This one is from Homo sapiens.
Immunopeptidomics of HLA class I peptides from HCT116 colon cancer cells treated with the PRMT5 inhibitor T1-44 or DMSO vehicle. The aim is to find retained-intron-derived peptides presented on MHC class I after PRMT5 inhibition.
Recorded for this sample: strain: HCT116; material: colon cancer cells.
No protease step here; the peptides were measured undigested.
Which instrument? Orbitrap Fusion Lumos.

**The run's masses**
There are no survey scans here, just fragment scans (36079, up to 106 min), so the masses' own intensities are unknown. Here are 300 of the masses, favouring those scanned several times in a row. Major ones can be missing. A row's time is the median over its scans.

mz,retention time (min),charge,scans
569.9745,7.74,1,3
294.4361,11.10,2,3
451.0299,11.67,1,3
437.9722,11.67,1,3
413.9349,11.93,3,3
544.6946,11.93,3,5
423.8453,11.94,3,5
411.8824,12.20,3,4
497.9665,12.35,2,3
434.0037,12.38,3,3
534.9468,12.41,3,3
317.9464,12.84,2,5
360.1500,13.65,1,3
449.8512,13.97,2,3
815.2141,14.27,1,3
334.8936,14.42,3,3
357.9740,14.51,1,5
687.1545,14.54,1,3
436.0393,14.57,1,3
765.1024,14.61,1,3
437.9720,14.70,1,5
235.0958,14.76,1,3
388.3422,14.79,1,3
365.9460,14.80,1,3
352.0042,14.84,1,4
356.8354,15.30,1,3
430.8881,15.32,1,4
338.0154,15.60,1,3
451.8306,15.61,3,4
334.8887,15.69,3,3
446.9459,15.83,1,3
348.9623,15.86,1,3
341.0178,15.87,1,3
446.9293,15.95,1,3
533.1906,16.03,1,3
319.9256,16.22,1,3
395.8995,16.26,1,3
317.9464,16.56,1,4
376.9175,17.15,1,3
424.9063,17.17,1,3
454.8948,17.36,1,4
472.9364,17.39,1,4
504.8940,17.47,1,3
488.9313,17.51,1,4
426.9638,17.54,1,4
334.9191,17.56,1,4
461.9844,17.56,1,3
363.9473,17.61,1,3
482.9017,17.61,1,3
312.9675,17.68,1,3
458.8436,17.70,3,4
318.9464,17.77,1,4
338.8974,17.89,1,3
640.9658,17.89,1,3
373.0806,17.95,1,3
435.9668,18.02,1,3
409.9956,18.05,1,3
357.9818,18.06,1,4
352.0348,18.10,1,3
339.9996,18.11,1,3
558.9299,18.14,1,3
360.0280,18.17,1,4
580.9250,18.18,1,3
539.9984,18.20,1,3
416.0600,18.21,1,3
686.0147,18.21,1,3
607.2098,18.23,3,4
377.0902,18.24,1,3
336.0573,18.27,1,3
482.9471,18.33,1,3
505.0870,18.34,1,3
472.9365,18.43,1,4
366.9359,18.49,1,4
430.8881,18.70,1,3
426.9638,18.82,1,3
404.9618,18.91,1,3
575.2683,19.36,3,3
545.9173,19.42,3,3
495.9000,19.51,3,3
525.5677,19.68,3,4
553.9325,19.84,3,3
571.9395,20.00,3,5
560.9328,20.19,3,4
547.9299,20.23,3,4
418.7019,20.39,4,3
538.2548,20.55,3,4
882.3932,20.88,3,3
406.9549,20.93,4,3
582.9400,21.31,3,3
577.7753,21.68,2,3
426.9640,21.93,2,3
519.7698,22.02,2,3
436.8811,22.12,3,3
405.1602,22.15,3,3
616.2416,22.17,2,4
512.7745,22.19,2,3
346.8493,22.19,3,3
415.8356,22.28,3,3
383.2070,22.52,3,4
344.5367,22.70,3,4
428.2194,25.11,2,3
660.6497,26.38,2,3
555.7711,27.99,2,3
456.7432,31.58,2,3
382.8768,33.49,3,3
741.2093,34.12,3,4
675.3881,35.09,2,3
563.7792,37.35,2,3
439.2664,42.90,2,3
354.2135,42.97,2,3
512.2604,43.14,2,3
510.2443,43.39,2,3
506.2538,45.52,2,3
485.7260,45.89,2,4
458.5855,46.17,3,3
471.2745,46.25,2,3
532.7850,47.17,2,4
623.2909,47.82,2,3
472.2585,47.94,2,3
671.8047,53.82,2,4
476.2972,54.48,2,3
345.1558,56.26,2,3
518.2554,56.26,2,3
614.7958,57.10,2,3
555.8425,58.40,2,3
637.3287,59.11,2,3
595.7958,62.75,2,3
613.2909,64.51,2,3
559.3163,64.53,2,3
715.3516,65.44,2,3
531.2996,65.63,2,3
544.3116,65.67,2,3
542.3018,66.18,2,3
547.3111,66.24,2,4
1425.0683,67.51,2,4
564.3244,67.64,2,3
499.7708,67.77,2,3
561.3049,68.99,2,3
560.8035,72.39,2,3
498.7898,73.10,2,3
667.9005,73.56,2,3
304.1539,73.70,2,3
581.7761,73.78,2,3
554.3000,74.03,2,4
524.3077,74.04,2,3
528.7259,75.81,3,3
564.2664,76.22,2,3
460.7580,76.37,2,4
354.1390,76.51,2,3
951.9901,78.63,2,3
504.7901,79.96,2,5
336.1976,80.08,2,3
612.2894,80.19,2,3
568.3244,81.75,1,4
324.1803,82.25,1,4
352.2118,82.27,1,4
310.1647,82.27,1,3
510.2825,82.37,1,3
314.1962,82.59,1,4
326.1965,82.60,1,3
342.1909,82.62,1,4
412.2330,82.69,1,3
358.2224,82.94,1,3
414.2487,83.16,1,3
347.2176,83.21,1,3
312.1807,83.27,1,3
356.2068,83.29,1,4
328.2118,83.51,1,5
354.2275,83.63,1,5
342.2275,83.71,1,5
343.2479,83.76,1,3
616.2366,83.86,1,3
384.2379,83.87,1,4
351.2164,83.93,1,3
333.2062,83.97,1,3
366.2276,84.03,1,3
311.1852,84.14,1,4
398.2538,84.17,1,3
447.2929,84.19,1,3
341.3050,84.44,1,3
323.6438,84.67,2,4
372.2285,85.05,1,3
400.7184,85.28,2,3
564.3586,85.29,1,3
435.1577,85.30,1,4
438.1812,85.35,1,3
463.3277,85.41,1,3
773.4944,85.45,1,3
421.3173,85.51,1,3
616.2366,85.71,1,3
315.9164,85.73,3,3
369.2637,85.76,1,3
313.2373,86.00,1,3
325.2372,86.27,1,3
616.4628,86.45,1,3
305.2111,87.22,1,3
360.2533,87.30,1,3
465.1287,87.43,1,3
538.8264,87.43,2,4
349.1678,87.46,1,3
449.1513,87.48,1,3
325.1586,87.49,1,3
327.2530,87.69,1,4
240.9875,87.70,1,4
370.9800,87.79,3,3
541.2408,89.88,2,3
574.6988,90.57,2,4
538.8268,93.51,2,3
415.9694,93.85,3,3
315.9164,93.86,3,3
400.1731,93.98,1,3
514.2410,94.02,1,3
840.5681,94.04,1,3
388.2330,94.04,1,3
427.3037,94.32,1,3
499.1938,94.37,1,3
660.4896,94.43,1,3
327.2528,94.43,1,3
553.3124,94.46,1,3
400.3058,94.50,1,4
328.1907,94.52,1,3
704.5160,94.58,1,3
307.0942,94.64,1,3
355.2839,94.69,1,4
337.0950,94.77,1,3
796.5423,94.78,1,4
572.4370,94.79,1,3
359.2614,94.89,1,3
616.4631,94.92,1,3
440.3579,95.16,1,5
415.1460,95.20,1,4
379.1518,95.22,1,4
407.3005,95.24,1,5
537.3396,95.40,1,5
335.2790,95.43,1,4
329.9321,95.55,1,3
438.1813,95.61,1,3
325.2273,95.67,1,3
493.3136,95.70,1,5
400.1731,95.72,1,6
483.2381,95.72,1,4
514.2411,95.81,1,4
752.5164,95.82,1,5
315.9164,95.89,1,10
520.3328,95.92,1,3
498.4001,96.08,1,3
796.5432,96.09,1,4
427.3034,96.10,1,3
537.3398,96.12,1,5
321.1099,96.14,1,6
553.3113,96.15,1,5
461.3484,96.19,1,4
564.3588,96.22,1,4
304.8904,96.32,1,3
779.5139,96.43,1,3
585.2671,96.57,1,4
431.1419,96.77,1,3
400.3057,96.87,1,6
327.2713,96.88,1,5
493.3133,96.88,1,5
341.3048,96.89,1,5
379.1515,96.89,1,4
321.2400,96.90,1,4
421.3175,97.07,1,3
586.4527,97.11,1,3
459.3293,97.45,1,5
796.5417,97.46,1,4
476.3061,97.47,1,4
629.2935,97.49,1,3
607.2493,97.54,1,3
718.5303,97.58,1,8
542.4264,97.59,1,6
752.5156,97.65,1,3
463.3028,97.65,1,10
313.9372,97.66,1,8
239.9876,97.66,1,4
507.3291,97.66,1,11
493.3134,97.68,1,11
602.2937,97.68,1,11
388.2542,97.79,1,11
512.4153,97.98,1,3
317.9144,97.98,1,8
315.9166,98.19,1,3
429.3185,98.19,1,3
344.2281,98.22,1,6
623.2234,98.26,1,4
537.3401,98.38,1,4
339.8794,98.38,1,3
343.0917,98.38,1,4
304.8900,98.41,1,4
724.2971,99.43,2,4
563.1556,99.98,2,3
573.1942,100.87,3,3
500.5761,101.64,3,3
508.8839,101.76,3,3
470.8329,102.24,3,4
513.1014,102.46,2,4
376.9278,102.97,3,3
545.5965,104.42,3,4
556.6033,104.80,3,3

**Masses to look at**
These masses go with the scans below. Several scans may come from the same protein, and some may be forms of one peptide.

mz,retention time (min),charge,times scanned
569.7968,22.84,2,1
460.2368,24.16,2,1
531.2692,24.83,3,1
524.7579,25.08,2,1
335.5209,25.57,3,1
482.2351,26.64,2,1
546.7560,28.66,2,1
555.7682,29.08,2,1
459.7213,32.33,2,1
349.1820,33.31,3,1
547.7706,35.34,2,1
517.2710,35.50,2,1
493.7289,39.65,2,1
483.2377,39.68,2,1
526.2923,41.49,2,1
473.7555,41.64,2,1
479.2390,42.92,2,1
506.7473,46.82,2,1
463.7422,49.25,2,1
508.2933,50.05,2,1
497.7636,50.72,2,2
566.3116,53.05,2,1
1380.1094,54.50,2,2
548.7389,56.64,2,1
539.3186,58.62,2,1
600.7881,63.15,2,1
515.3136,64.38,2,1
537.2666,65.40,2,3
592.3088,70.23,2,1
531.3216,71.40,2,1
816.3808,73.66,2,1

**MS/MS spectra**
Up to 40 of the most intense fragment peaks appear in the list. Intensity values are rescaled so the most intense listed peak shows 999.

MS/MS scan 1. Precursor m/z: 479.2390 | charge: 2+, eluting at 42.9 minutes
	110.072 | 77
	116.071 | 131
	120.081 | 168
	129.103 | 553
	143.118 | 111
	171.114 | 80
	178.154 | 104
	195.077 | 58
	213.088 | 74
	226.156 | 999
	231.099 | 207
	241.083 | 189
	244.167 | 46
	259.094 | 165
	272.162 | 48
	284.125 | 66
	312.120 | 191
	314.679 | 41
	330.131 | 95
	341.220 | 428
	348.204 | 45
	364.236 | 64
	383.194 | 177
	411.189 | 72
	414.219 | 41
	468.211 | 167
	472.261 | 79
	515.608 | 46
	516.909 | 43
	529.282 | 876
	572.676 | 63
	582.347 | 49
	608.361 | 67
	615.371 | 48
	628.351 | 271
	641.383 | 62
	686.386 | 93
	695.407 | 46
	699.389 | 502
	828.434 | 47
Matched peaks: y1 116.071, y2 244.167, y3 341.220, y4 472.261, y5 529.282, y6 628.351, y6 2+ 314.679, y7 699.389, y8 828.434, b2 259.094, b3 330.131, y2-H2O 226.156, b2-H2O 241.083, b3-H2O 312.120, b4-H2O 411.189, b5-H2O 468.211, a2 231.099, internal AV-CO 143.118, internal AV 171.114, internal GMPK 414.219
Hits:
1. EEAVGMPKP (confidence 99%)
Source protein: Rho guanine nucleotide exchange factor 40 (ARHGEF40, Q8TER5)

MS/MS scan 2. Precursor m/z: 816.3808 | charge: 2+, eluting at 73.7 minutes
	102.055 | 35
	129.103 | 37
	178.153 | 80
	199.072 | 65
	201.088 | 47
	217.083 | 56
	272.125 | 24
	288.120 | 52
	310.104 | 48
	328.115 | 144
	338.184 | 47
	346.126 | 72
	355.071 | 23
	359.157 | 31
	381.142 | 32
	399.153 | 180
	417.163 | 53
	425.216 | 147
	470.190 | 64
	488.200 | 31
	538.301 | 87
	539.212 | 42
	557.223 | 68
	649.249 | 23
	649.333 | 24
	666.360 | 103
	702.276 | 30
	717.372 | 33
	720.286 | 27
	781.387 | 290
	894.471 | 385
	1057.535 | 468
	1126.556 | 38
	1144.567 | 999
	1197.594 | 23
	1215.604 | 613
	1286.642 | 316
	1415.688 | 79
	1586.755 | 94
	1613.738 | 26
Matched peaks: y2 338.184, y3 425.216, y4 538.301, y5 666.360, y6 781.387, y7 894.471, y8 1057.535, y9 1144.567, y10 1215.604, y11 1286.642, y12 1415.688, b2 217.083, b3 346.126, b4 417.163, b5 488.200, y5-NH3 649.333, y9-H2O 1126.556, y10-H2O 1197.594, b2-H2O 199.072, b3-H2O 328.115, b4-H2O 399.153, b5-H2O 470.190, b6-H2O 557.223, b7-H2O 720.286, a1 102.055, internal EA 201.088, internal EAA 272.125, internal SEA 288.120, internal SEAA 359.157
Hits:
1. ESEAASYLDQISRY (confidence 99%)
Source protein: Proteasome activator complex subunit 3 (PSME3, P61289)

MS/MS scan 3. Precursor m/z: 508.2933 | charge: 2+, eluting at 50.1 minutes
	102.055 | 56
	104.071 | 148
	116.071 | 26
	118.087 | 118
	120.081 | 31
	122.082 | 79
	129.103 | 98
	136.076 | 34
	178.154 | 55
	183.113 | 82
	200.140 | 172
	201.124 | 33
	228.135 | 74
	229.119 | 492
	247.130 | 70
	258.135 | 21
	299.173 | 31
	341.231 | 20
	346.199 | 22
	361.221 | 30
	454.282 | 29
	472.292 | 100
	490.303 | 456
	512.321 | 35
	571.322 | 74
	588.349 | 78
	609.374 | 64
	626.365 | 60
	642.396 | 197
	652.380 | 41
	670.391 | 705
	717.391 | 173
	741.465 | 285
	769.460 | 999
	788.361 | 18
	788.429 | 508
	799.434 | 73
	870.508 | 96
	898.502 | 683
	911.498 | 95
Matched peaks: y1 118.087, y2 247.130, y3 346.199, b3 341.231, b5 571.322, b6 670.391, b7 769.460, b8 898.502, y2-H2O 229.119, b6-H2O 652.380, a6 642.396, a7 741.465, a8 870.508, internal TV-H2O 183.113, internal TV 201.124, immonium E 102.055
Hits:
1. ALRETVVEV (confidence 99%)
Source protein: Transitional endoplasmic reticulum ATPase (VCP, P55072)
Probable co-eluting peptide: NLAENISRV (2+), giving b2 228.135, b3 299.173, y3 361.221, y5 588.349, y6 717.391, y7 788.429

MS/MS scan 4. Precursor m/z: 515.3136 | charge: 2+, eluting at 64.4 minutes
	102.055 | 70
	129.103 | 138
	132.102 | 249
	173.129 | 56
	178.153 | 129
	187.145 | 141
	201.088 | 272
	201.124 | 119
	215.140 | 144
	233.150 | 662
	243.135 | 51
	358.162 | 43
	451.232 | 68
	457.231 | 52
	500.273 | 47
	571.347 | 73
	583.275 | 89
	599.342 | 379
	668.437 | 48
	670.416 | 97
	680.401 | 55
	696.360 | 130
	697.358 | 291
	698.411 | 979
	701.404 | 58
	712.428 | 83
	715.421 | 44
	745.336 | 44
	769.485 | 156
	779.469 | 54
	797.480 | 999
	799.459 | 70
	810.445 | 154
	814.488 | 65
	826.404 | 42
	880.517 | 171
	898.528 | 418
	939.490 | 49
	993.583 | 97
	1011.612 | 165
Matched peaks: y1 132.102, y2 233.150, b2 243.135, b4 500.273, b5 599.342, b6 698.411, b7 797.480, b8 898.528, y7-H2O 769.485, b6-H2O 680.401, b7-H2O 779.469, b8-H2O 880.517, a1 102.055, a2 215.140, a5 571.347, a6 670.416, internal VT-CO 173.129, internal VT 201.124
Hits:
1. EIKEVVVTL (confidence 85%)

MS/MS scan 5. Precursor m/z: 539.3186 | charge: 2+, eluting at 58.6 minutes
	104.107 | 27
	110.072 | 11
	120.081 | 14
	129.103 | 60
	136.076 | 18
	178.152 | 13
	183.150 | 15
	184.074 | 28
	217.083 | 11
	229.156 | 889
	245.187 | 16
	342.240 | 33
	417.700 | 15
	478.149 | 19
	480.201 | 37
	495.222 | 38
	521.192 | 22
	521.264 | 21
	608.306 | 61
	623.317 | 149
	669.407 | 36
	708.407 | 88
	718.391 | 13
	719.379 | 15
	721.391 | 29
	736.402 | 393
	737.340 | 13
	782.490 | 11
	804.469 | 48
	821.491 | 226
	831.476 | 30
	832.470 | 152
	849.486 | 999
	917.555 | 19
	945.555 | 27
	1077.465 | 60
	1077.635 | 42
Matched peaks: y2 229.156, y3 342.240, b5 623.317, b6 736.402, b7 849.486, b6-H2O 718.391, b6-NH3 719.379, b7-H2O 831.476, a6 708.407, a7 821.491, p 1077.635, internal LDEH 495.222, immonium H 110.072
Hits:
1. KLDEHIIPL (confidence 90%)
Source protein: Tubulin polyglutamylase complex subunit 2 (TPGS2, Q68CL5)

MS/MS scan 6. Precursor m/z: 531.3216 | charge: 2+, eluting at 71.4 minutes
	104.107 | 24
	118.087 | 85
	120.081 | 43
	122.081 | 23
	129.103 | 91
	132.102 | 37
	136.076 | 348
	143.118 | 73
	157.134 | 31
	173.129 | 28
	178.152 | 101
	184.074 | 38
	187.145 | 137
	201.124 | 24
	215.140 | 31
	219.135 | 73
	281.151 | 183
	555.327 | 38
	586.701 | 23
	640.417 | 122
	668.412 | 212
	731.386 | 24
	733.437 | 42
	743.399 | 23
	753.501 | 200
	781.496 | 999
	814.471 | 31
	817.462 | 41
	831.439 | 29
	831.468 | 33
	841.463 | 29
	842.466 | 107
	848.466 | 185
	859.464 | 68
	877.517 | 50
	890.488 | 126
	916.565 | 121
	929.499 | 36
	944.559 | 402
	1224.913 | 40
Matched peaks: y1 118.087, y2 281.151, y7 877.517, b5 555.327, b6 668.412, b7 781.496, b8 944.559, a2 157.134, a6 640.417, a7 753.501, a8 916.565, immonium Y 136.076
Hits:
1. ALVRDILYV (confidence 98%)
Source protein: Gamma-tubulin complex component 3 (TUBGCP3, Q96CW5)

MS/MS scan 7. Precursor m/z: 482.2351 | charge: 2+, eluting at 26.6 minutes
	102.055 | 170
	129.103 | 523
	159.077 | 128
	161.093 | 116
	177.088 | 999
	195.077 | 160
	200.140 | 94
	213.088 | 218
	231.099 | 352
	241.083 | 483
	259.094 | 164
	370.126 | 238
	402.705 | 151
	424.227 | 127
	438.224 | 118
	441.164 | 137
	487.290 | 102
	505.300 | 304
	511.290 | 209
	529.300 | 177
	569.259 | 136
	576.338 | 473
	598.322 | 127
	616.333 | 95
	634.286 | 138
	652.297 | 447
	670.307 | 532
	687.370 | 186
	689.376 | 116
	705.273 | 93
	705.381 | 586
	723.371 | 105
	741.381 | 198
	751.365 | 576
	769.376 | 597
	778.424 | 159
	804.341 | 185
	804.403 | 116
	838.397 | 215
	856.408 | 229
Matched peaks: y2 177.088, y5 505.300, y6 576.338, y7 705.381, b2 259.094, y2-H2O 159.077, y5-H2O 487.290, y7-H2O 687.370, b2-H2O 241.083, b3-H2O 370.126, b4-H2O 441.164, b5-H2O 569.259, b6-H2O 670.307, b7-H2O 769.376, b8-H2O 856.408, a1 102.055, a2 231.099, internal AK 200.140
Hits:
1. EEEAKTVSA (confidence 99%)
Source protein: NudC domain-containing protein 3 (NUDCD3, Q8IVD9)

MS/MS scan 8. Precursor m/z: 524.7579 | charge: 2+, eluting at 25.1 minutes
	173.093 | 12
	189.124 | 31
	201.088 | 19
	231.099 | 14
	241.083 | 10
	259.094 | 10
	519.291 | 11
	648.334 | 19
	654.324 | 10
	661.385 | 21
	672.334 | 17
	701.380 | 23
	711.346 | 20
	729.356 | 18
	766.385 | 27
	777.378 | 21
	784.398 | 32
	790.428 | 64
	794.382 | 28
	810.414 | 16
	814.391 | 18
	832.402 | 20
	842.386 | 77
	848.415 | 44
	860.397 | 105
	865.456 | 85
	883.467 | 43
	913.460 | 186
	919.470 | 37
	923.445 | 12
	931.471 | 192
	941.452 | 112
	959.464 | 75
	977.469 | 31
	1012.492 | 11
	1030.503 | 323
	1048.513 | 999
Matched peaks: y2 189.124, y6 661.385, y7 790.428, y8 919.470, b2 259.094, b5 672.334, b6 729.356, b7 860.397, b8 959.464, b2-H2O 241.083, b5-H2O 654.324, b6-H2O 711.346, b7-H2O 842.386, b8-H2O 941.452, a2 231.099, a7 832.402, a8 931.471, p 1048.513
Hits:
1. EEERKGMVA (confidence 99%)
Source protein: Ribosyldihydronicotinamide dehydrogenase [quinone] (NQO2, P16083)
Probable co-eluting peptide: AEAEETARTA (2+), giving b2 201.088, y5 519.291, y6 648.334, y7 777.378, y8 848.415

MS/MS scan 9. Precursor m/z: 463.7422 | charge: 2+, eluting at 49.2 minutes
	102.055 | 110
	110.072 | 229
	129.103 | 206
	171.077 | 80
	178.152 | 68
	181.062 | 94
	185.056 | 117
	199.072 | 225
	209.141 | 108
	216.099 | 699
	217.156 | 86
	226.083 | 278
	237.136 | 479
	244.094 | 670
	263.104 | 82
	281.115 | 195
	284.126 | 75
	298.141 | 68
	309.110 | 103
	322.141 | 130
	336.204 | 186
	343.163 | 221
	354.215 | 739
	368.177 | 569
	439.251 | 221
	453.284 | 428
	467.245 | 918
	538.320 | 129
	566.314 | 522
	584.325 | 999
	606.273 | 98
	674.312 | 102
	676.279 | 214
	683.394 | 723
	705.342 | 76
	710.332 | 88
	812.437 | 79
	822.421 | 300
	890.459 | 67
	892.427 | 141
Matched peaks: y2 217.156, y3 354.215, y4 453.284, y5 584.325, y6 683.394, y7 812.437, b2 244.094, b3 343.163, b6 710.332, y3-H2O 336.204, b2-H2O 226.083, a2 216.099, internal VH-CO 209.141, internal VH 237.136, internal MVH 368.177, internal VMVH 467.245, immonium E 102.055, immonium H 110.072
Hits:
1. NEVMVHVV (confidence 99%)
Source protein: Integrin beta-1 (ITGB1, P05556)

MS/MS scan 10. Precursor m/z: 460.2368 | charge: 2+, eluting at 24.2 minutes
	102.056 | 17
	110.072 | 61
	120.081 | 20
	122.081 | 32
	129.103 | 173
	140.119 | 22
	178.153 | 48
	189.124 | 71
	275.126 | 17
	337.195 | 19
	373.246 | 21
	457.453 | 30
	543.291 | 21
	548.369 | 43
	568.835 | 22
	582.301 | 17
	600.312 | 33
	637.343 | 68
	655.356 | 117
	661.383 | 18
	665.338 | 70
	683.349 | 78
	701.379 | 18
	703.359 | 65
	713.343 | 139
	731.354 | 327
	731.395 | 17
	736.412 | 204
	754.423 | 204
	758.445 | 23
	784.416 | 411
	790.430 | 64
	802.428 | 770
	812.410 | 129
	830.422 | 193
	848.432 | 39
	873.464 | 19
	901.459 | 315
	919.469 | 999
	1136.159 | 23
Compared with scan 8, this peptide measures about 129.04 Da lighter. The peaks in common include scan 8's y2, y6 and y7. Shifted by that mass: scan 8's b5 to 543.291 (b4 here), b6 to 600.312 (b5 here), b7 to 731.354 (b6 here), b8 to 830.422 (b7 here).
Matched peaks: y2 189.124, y6 661.383, y7 790.430, b4 543.291, b5 600.312, b6 731.354, b7 830.422, b5-H2O 582.301, b6-H2O 713.343, b7-H2O 812.410, a1 102.056, a6 703.359, a7 802.428, p 919.469
Hits:
1. EERKGMVA (confidence 99%)
Source protein: Ribosyldihydronicotinamide dehydrogenase [quinone] (NQO2, P16083)

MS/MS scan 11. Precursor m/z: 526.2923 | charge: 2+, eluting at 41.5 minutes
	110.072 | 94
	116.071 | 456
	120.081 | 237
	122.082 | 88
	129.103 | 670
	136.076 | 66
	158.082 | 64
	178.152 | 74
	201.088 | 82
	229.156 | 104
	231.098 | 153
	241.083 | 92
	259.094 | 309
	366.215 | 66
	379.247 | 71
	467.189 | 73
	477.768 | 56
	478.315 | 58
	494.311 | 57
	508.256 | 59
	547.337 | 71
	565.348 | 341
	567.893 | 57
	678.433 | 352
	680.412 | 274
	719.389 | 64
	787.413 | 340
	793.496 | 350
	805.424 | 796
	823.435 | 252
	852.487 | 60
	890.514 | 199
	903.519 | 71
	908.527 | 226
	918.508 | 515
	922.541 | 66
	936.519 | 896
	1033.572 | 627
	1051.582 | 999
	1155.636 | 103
Matched peaks: y1 116.071, y2 229.156, y3 366.215, y4 494.311, y6 680.412, y7 793.496, y8 922.541, b2 259.094, b7 823.435, b8 936.519, b2-H2O 241.083, b7-H2O 805.424, b8-H2O 918.508, a2 231.098, a8 908.527, p 1051.582, internal KHL 379.247, internal VKHL 478.315, immonium H 110.072
Hits:
1. EEISVKHLP (confidence 99%)
Source protein: Heterogeneous nuclear ribonucleoprotein U-like protein 1 (HNRNPUL1, Q9BUJ2)

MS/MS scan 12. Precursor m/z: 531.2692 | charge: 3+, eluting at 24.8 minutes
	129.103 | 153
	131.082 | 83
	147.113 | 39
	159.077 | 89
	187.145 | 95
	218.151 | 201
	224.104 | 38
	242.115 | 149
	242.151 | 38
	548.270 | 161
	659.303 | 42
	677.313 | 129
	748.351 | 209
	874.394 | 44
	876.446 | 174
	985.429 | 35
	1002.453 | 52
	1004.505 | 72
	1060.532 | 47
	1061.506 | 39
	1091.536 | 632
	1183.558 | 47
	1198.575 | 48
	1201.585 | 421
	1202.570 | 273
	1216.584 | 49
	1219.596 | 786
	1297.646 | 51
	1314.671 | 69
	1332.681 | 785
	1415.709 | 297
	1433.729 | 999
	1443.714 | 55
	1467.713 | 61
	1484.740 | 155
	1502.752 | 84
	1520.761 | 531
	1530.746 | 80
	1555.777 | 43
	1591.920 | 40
Matched peaks: y1 147.113, y2 218.151, y6 548.270, y7 677.313, y8 748.351, y9 876.446, y10 1004.505, y11 1091.536, y12 1219.596, y13 1332.681, y14 1433.729, y15 1520.761, b2 159.077, y1-H2O 129.103, y7-H2O 659.303, y12-H2O 1201.585, y12-NH3 1202.570, y13-H2O 1314.671, y14-H2O 1415.709, y15-H2O 1502.752, b3-H2O 242.115, a2 131.082, internal LQ 242.151
Hits:
1. ASTLQSQKAEGTGDAK (confidence 99%)
Source protein: High mobility group nucleosome-binding domain-containing protein 4 (HMGN4, O00479)

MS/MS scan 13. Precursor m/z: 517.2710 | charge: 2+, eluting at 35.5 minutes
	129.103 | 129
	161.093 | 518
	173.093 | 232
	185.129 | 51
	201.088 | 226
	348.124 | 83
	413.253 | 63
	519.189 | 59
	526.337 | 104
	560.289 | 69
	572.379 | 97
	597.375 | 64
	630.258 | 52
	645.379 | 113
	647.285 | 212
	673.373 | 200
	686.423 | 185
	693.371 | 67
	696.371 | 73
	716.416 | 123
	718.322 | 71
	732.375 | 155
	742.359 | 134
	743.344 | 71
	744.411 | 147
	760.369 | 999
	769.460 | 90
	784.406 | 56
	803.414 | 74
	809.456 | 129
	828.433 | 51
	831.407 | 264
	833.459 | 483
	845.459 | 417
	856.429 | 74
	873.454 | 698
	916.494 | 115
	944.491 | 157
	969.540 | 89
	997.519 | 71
Matched peaks: y2 161.093, y6 572.379, y7 686.423, y8 833.459, b2 201.088, b3 348.124, b5 519.189, b6 647.285, b7 760.369, b8 873.454, b9 944.491, y8-CH4SO 769.460, b6-NH3 630.258, b7-CH4SO 696.371, b7-H2O 742.359, b7-NH3 743.344, b8-CH4SO 809.456, b8-NH3 856.429, a2 173.093, a7 732.375, a8 845.459, a9 916.494, internal IA 185.129, internal NGKL 413.253
Hits:
1. AEM[Oxidation]NGKLIAA (confidence 99%)
Source protein: Influenza virus NS1A-binding protein (IVNS1ABP, Q9Y6Y0)

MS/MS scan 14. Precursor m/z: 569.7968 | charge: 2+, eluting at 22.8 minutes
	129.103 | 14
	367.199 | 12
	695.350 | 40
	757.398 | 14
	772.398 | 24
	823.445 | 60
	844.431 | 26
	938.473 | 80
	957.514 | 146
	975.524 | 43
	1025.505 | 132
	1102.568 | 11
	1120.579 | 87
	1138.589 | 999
Matched peaks: y3 367.199, y6 695.350, y7 823.445, y8 938.473, y9 1025.505, b7 772.398, b9 957.514, p 1138.589
Hits:
1. LSDKGRDGKY (confidence 99%)
Source protein: Fibronectin type III domain-containing protein 3B (FNDC3B, Q53EP0)

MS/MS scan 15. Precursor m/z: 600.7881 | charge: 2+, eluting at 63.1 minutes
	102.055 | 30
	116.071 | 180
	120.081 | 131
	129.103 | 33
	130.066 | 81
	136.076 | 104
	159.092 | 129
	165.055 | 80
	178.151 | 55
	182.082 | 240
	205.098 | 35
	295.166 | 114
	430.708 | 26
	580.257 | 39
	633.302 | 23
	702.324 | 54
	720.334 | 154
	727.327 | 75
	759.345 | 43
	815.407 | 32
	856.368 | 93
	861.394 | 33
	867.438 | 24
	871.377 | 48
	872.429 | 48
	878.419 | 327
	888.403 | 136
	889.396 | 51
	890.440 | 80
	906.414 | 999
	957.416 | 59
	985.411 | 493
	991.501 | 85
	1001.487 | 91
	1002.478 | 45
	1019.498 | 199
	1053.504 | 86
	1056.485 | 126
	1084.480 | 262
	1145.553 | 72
Matched peaks: y1 182.082, y2 295.166, y7 867.438, y9 1053.504, b2 205.098, b6 633.302, b7 720.334, b8 906.414, b9 1019.498, b7-H2O 702.324, b8-H2O 888.403, b8-NH3 889.396, b9-H2O 1001.487, b9-NH3 1002.478, a8 878.419, a9 991.501, immonium E 102.055, immonium F 120.081, immonium Y 136.076, immonium W 159.092
Hits:
1. FGEKNGSWLY (confidence 99%)
Source protein: DNA polymerase eta (POLH, Q9Y253)

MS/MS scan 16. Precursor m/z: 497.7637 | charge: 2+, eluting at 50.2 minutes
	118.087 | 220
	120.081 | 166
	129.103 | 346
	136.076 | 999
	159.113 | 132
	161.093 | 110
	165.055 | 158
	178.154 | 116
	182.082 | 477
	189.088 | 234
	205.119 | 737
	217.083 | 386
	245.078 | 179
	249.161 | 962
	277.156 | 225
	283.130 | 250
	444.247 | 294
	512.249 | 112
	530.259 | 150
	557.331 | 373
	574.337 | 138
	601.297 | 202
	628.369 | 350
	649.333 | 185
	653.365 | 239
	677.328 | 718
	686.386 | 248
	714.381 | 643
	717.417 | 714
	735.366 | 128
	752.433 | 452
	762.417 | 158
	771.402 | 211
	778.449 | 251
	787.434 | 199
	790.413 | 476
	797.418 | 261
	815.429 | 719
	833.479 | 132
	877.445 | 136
Matched peaks: y1 118.087, y2 205.119, y7 778.449, b2 217.083, b5 530.259, b6 677.328, b7 790.413, b8 877.445, b5-H2O 512.249, a2 189.088, a6 649.333, a7 762.417, immonium F 120.081
Hits:
1. SENKAFISV (confidence 99%)
Source protein: Serine incorporator 1 (SERINC1, Q9NRX5)
Probable co-eluting peptide: DEVRTLTY (2+), giving y1 182.082, b2 245.078, y2 283.130, b5 601.297, y5 653.365, b6 714.381, y6 752.433, b7 815.429

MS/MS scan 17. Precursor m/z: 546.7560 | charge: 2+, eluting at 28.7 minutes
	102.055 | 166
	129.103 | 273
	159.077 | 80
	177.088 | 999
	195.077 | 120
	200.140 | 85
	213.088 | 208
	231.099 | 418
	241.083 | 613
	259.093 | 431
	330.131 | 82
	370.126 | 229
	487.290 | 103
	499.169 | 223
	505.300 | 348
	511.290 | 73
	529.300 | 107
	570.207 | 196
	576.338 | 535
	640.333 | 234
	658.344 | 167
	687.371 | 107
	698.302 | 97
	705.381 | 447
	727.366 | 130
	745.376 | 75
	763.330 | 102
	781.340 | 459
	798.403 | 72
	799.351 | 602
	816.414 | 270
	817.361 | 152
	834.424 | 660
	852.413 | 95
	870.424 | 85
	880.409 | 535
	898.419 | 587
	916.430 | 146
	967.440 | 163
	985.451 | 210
Compared with scan 7, the neutral mass is about 129.04 Da heavier. Shared peaks include scan 7's b2, y2, y5, y6 and y7.
Matched peaks: y2 177.088, y5 505.300, y6 576.338, y7 705.381, y8 834.424, b2 259.093, b7 817.361, b8 916.430, y2-H2O 159.077, y5-H2O 487.290, y7-H2O 687.371, y8-H2O 816.414, b2-H2O 241.083, b3-H2O 370.126, b4-H2O 499.169, b5-H2O 570.207, b6-H2O 698.302, b7-H2O 799.351, b8-H2O 898.419, b9-H2O 985.451, a1 102.055, a2 231.099, internal AK 200.140, internal EEA 330.131
Hits:
1. EEEEAKTVSA (confidence 99%)
Source protein: NudC domain-containing protein 3 (NUDCD3, Q8IVD9)

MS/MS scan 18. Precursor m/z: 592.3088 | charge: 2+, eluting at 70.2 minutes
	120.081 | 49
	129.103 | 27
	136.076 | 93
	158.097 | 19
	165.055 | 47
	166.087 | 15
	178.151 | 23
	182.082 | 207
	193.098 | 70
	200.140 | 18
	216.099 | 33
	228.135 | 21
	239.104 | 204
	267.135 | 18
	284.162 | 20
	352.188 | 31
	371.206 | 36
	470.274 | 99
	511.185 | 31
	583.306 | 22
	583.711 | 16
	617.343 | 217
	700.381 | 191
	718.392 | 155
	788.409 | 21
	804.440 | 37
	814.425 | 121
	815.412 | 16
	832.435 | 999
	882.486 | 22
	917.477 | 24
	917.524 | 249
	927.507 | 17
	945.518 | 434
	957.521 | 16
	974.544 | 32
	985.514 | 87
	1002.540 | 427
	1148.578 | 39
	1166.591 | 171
Matched peaks: y1 182.082, y2 239.104, y3 352.188, b3 371.206, b4 470.274, b5 617.343, b6 718.392, b7 832.435, b8 945.518, b9 1002.540, b6-H2O 700.381, b7-H2O 814.425, b7-NH3 815.412, b8-H2O 927.507, b9-NH3 985.514, a7 804.440, a8 917.524, a9 974.544, p-H2O 2+ 583.306, internal NL-CO 200.140, internal TN 216.099, internal NL 228.135, immonium F 120.081, immonium Y 136.076
Hits:
1. RVDVFTNLGY (confidence 99%)
Source protein: THO complex subunit 6 (THOC6, Q86W42)

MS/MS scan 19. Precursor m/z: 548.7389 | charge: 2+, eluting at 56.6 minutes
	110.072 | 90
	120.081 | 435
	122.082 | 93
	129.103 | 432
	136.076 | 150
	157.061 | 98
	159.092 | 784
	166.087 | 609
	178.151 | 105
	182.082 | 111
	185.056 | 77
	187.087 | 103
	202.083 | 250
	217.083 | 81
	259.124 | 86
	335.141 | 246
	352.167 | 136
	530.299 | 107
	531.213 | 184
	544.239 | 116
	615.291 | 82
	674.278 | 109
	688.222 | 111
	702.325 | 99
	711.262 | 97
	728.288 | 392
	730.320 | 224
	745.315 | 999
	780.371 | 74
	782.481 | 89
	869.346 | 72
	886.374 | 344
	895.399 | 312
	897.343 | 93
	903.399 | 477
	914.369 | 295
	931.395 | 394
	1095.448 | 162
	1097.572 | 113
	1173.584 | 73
Matched peaks: y1 166.087, y2 352.167, y6 780.371, y7 895.399, b2 202.083, b6 674.278, b7 745.315, b8 931.395, b2-NH3 185.056, b7-NH3 728.288, b8-NH3 914.369, a8 903.399, immonium F 120.081, immonium W 159.092
Hits:
1. SNDDKNAWF (confidence 99%)
Source protein: E3 ubiquitin-protein ligase HECTD1 (HECTD1, Q9ULT8)

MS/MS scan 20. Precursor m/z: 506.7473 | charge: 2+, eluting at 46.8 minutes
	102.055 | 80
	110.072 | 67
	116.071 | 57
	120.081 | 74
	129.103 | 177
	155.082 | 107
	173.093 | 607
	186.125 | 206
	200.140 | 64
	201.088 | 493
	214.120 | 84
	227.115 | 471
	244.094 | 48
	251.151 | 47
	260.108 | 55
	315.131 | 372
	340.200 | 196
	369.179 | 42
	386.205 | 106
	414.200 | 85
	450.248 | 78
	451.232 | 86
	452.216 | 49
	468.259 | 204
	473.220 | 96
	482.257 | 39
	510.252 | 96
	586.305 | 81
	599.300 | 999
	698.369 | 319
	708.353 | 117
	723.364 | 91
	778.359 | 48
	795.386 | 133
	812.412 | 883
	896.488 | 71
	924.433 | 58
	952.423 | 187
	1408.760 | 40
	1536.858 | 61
Matched peaks: y2 227.115, y3 340.200, y4 468.259, y5 599.300, y6 698.369, y7 812.412, b2 201.088, b3 315.131, b4 414.200, y4-H2O 450.248, y4-NH3 451.232, y7-NH3 795.386, y8-NH3 924.433, a2 173.093, a4 386.205, internal NV-CO 186.125, internal NV 214.120, internal EN 244.094, internal IH 251.151, internal MQ 260.108, internal NVMQ 473.220, internal MQIH 510.252, immonium E 102.055, immonium H 110.072
Hits:
1. AENVMQIHA (confidence 99%)
Source protein: E3 ubiquitin-protein ligase HECTD1 (HECTD1, Q9ULT8)

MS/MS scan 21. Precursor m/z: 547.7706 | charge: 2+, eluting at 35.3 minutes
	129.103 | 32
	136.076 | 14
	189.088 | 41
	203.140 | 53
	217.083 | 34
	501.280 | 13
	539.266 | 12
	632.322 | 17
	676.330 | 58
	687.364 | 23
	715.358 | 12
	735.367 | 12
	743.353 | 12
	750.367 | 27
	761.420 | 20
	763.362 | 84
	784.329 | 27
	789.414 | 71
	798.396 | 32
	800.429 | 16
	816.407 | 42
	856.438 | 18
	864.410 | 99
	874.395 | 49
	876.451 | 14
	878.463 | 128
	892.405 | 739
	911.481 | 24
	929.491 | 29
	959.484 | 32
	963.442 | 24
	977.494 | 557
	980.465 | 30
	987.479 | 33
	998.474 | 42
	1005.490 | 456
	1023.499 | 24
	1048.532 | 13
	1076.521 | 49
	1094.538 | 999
Matched peaks: y2 203.140, y6 750.367, y7 878.463, b2 217.083, b4 501.280, b5 632.322, b6 763.362, b7 892.405, b8 1005.490, b7-H2O 874.395, b8-H2O 987.479, a2 189.088, a6 735.367, a7 864.410, a8 977.494, p 1094.538
Hits:
1. SEKRMMEIA (confidence 99%)
Source protein: DNA-directed RNA polymerase I subunit RPA49 (POLR1E, Q9GZS1)

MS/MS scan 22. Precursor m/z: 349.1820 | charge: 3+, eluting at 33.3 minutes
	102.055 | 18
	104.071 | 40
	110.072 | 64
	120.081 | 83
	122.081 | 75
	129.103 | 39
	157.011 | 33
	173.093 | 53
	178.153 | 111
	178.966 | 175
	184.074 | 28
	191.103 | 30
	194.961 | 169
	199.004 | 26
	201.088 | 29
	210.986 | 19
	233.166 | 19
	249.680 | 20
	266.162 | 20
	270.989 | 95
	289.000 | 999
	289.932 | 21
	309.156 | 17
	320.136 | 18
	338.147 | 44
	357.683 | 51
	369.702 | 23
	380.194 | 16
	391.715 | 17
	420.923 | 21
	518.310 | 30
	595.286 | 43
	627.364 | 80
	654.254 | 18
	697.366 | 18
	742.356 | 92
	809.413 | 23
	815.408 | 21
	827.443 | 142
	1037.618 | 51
Matched peaks: y2 191.103, b2 201.088, b3 338.147, b5 595.286, b6 742.356, y7-H2O 827.443, b3-H2O 320.136, a2 173.093, immonium E 102.055, immonium H 110.072, immonium F 120.081
Hits:
1. AEHKEFITA (confidence 99%)
Source protein: RRP12-like protein (RRP12, Q5JTH9)

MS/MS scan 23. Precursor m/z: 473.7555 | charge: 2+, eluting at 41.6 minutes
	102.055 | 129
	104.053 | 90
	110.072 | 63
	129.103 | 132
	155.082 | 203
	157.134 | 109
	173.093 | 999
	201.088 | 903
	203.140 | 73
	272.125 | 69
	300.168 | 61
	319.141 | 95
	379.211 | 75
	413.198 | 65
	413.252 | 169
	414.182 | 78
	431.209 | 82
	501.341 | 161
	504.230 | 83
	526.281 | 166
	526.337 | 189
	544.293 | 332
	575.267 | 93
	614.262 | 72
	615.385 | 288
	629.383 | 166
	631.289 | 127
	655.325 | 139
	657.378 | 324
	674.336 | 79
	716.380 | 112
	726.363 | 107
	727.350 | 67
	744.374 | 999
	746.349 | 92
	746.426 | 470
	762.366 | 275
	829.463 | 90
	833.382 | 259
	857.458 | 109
Relative to scan 13, this peptide measures about 87.03 Da lighter. The peaks in common include scan 13's b2. Shifted by that mass: that scan's b9 to 857.458 (b8 here), y8 to 746.426 (y7 here).
Matched peaks: y2 203.140, y5 501.341, y6 615.385, y7 746.426, b2 201.088, b6 631.289, b7 744.374, b8 857.458, b6-NH3 614.262, b7-H2O 726.363, b7-NH3 727.350, a2 173.093, a7 716.380, a8 829.463, internal NGK 300.168, internal NGKL 413.252, internal MNGK 431.209, immonium E 102.055, immonium M 104.053
Hits:
1. AEMNGKLIA (confidence 99%)
Source protein: Influenza virus NS1A-binding protein (IVNS1ABP, Q9Y6Y0)

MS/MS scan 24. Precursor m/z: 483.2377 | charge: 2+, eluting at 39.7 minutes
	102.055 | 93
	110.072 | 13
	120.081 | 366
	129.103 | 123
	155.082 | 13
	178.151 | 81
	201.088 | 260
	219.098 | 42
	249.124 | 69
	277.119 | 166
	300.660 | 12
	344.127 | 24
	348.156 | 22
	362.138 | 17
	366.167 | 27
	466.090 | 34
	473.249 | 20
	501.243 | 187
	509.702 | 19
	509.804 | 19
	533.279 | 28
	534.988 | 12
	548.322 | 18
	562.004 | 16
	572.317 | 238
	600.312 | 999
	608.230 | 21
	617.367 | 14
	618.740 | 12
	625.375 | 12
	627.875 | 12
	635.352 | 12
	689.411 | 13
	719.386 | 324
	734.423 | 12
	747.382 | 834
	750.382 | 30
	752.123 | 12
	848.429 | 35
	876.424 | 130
Matched peaks: y2 219.098, y3 366.167, b5 501.243, b6 600.312, b6 2+ 300.660, b7 747.382, b8 876.424, y2-H2O 201.088, y3-H2O 348.156, a5 473.249, a6 572.317, a7 719.386, a8 848.429, internal FE-CO 249.124, internal FE 277.119, immonium E 102.055, immonium F 120.081
Hits:
1. RESGAVFEA (confidence 95%)
Source protein: E3 ubiquitin-protein ligase HECTD1 (HECTD1, Q9ULT8)

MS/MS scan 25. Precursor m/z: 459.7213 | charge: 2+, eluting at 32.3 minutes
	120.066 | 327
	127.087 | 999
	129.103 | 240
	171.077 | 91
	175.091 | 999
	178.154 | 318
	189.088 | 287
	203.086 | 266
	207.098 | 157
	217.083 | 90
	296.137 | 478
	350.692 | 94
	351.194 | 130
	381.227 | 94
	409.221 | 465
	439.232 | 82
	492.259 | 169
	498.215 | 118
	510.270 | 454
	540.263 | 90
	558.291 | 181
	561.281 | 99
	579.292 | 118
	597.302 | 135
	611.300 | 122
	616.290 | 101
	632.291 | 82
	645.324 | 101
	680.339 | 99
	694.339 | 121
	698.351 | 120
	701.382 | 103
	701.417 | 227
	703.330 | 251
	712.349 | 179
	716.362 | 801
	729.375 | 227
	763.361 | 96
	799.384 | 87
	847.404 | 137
Matched peaks: y1 120.066, y2 207.098, y5 558.291, y6 645.324, y7 716.362, y8 847.404, b2 203.086, b5 498.215, b6 611.300, b7 712.349, b8 799.384, y2-H2O 189.088, y7-H2O 698.351, b7-H2O 694.339, a2 175.091, internal ASH 296.137, internal ASHL 409.221, internal SHLT 439.232
Hits:
1. AMASHLTST (confidence 99%)
Source protein: RNA-binding protein 4 (RBM4, Q9BWF3)

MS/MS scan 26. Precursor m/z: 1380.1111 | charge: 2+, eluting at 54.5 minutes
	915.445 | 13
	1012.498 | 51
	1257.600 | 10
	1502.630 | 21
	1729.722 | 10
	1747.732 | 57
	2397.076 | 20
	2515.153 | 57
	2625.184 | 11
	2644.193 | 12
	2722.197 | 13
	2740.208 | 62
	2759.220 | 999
Matched peaks: nothing assigned
Hits: no reliable match

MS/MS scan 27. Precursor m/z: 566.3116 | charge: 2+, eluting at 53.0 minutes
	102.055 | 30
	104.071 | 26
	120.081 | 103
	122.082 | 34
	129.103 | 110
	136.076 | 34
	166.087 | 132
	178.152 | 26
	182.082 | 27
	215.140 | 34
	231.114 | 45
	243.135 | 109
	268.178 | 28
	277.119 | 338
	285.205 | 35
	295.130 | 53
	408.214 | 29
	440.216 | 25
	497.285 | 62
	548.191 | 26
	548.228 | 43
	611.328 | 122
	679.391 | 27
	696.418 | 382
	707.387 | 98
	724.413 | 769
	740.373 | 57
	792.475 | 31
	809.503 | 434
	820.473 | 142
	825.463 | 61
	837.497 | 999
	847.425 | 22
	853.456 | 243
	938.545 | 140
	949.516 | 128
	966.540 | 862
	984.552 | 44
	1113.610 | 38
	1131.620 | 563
Matched peaks: y1 166.087, y2 295.130, y3 408.214, y7 847.425, b2 285.205, b4 497.285, b5 611.328, b6 724.413, b7 837.497, b8 966.540, y2-H2O 277.119, b2-NH3 268.178, b6-NH3 707.387, b7-NH3 820.473, b8-NH3 949.516, a6 696.418, a7 809.503, a8 938.545, p 1131.620, internal LE-CO 215.140, internal LE 243.135, internal PDNI 440.216, immonium E 102.055, immonium F 120.081
Hits:
1. KRPDNILEF (confidence 99%)
Source protein: RIIa domain-containing protein 1 (RIIAD1, A6NNX1)

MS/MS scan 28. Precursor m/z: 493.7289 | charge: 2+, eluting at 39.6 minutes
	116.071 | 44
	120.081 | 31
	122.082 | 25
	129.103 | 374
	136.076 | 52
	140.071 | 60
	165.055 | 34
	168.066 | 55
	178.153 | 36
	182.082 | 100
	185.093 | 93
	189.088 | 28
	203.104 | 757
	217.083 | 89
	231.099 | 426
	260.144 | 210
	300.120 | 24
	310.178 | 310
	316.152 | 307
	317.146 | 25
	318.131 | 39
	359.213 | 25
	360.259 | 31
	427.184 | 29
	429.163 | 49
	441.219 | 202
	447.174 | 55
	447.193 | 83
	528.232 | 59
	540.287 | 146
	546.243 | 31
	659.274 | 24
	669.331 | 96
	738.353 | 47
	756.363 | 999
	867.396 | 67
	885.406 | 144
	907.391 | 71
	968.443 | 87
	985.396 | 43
Matched peaks: y1 182.082, y2 310.178, y3 441.219, y4 540.287, y5 669.331, y6 756.363, y7 885.406, b2 231.099, b3 318.131, b4 447.174, b5 546.243, y6-H2O 738.353, y7-H2O 867.396, b3-H2O 300.120, b4-H2O 429.163, b5-H2O 528.232, b6-H2O 659.274, a2 203.104, internal ES-CO 189.088, internal ES 217.083, internal MK 260.144, internal SEV 316.152, internal VMK 359.213, internal SEVM 447.193, immonium Y 136.076
Hits:
1. TESEVMKY (confidence 99%)
Source protein: C-1-tetrahydrofolate synthase, cytoplasmic (MTHFD1, P11586)

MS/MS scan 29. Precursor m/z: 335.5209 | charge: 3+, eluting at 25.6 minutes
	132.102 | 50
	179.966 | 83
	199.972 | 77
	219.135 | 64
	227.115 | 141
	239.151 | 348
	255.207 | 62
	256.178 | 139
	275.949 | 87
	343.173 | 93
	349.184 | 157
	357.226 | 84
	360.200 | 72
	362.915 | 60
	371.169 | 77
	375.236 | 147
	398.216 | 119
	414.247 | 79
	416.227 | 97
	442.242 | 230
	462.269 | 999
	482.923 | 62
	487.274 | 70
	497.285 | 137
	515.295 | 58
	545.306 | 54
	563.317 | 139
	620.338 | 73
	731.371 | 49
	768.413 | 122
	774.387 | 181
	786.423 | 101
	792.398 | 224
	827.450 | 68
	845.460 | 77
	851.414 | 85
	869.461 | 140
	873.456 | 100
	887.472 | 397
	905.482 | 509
Matched peaks: y1 132.102, y2 219.135, y3 375.236, y4 462.269, y5 563.317, y6 620.338, y8 905.482, b2 256.178, b4 442.242, b7 786.423, b8 873.456, y5-H2O 545.306, y7-H2O 731.371, y8-H2O 887.472, b2-NH3 239.151, b7-H2O 768.413, a3 357.226, a4 414.247, a8 845.460, internal REG 343.173
Hits:
1. VREGTSRSL (confidence 99%)
Source protein: Receptor expression-enhancing protein 4 (REEP4, Q9H6H4)

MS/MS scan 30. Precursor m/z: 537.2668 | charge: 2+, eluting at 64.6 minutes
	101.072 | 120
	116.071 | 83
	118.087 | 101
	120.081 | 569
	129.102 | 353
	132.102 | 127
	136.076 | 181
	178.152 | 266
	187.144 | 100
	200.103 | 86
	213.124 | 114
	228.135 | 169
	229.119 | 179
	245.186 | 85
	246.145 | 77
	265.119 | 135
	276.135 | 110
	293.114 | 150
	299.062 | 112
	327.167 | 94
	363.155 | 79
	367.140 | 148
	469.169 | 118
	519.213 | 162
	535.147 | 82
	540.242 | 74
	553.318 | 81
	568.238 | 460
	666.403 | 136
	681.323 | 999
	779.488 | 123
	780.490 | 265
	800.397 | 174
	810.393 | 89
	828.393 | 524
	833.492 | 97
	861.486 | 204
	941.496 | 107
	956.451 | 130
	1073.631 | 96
Matched peaks: y1 118.087, y2 246.145, b4 469.169, b5 568.238, b6 681.323, b7 828.393, b8 956.451, y2-H2O 228.135, y2-NH3 229.119, a5 540.242, a7 800.397, internal FQ 276.135, immonium Q 101.072, immonium F 120.081
Hits:
1. SEHDVLFQV (confidence 99%)
Source protein: Chondroitin sulfate proteoglycan 4 (CSPG4, Q6UVK1)

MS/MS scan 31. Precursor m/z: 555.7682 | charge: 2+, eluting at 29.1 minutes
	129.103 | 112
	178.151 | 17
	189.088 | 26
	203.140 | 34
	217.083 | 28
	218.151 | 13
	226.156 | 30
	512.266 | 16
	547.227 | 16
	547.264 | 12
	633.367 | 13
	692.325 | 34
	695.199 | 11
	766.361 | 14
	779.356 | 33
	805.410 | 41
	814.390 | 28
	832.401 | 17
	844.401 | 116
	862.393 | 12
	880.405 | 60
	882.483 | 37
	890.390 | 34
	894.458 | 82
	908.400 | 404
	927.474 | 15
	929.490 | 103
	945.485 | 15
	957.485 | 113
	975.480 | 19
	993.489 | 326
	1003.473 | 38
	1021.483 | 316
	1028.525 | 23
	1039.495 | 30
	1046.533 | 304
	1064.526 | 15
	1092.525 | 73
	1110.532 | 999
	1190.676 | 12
Against scan 21, the neutral mass is about 16.00 Da heavier. Recurring here: that scan's b2 and y2. Moved by the same mass: scan 21's b6 to 779.356, b7 to 908.400, b8 to 1021.483, y6 to 766.361, y7 to 894.458.
Matched peaks: y2 203.140, y6 766.361, y7 894.458, b2 217.083, b6 779.356, b7 908.400, b8 1021.483, b7-CH4SO 844.401, b7-H2O 890.390, b8-CH4SO 957.485, b8-H2O 1003.473, a2 189.088, a7 880.405, a8 993.489, p 1110.532
Hits:
1. SEKRM[Oxidation]MEIA (confidence 65%)
2. SEKRMM[Oxidation]EIA (confidence 35%)
Source protein: DNA-directed RNA polymerase I subunit RPA49 (POLR1E, Q9GZS1)

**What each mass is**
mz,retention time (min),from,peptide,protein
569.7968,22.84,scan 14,LSDKGRDGKY,FNDC3B
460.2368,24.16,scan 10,EERKGMVA,NQO2
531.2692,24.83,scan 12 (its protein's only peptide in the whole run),ASTLQSQKAEGTGDAK,HMGN4 (rests on one peptide)
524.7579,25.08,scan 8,EEERKGMVA,NQO2
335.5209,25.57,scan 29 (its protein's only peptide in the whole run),VREGTSRSL,REEP4 (rests on one peptide)
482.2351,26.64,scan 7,EEEAKTVSA,NUDCD3
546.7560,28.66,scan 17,EEEEAKTVSA,NUDCD3
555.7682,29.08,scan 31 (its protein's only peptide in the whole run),SEKRM[Oxidation]MEIA (site uncertain),POLR1E (rests on one peptide)
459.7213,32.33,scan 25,AMASHLTST,RBM4
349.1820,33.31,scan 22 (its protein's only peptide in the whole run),AEHKEFITA,RRP12 (rests on one peptide)
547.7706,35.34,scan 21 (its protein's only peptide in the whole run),SEKRMMEIA,POLR1E (rests on one peptide)
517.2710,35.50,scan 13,AEM[Oxidation]NGKLIAA,IVNS1ABP
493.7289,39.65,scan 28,TESEVMKY,MTHFD1
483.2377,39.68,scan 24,RESGAVFEA,HECTD1
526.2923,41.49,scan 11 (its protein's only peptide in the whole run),EEISVKHLP,HNRNPUL1 (rests on one peptide)
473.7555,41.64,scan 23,AEMNGKLIA,IVNS1ABP
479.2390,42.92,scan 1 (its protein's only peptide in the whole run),EEAVGMPKP,ARHGEF40 (rests on one peptide)
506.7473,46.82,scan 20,AENVMQIHA,HECTD1
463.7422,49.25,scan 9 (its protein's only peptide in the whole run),NEVMVHVV,ITGB1 (rests on one peptide)
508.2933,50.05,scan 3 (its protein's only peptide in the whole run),ALRETVVEV,VCP (rests on one peptide)
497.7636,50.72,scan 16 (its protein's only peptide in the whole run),SENKAFISV,SERINC1 (rests on one peptide)
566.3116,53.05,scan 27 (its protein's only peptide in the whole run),KRPDNILEF,RIIAD1 (rests on one peptide)
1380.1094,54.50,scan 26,unknown,-
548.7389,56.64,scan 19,SNDDKNAWF,HECTD1
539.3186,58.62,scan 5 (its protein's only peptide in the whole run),KLDEHIIPL,TPGS2 (rests on one peptide)
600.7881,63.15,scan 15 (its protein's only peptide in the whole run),FGEKNGSWLY,POLH (rests on one peptide)
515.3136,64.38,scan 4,EIKEVVVTL,-
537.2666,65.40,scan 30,SEHDVLFQV,CSPG4
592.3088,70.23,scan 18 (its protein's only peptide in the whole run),RVDVFTNLGY,THOC6 (rests on one peptide)
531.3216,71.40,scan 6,ALVRDILYV,TUBGCP3
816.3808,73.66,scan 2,ESEAASYLDQISRY,PSME3

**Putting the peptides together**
- Scans 7 and 17: 2 peptides of NudC domain-containing protein 3 (NUDCD3, Q8IVD9). These scans cover residues 92-101 of its 361 residues.
- Scans 8 and 10: 2 peptides of Ribosyldihydronicotinamide dehydrogenase [quinone] (NQO2, P16083). These scans cover residues 198-206 of its 231 residues.
- Scans 13 and 23: 2 peptides of Influenza virus NS1A-binding protein (IVNS1ABP, Q9Y6Y0). These scans cover residues 364-373 of its 642 residues.
- Scans 19, 20 and 24: 3 peptides of E3 ubiquitin-protein ligase HECTD1 (HECTD1, Q9ULT8). These scans cover residues 133-141, 1129-1137 and 2145-2153 of its 2610 residues.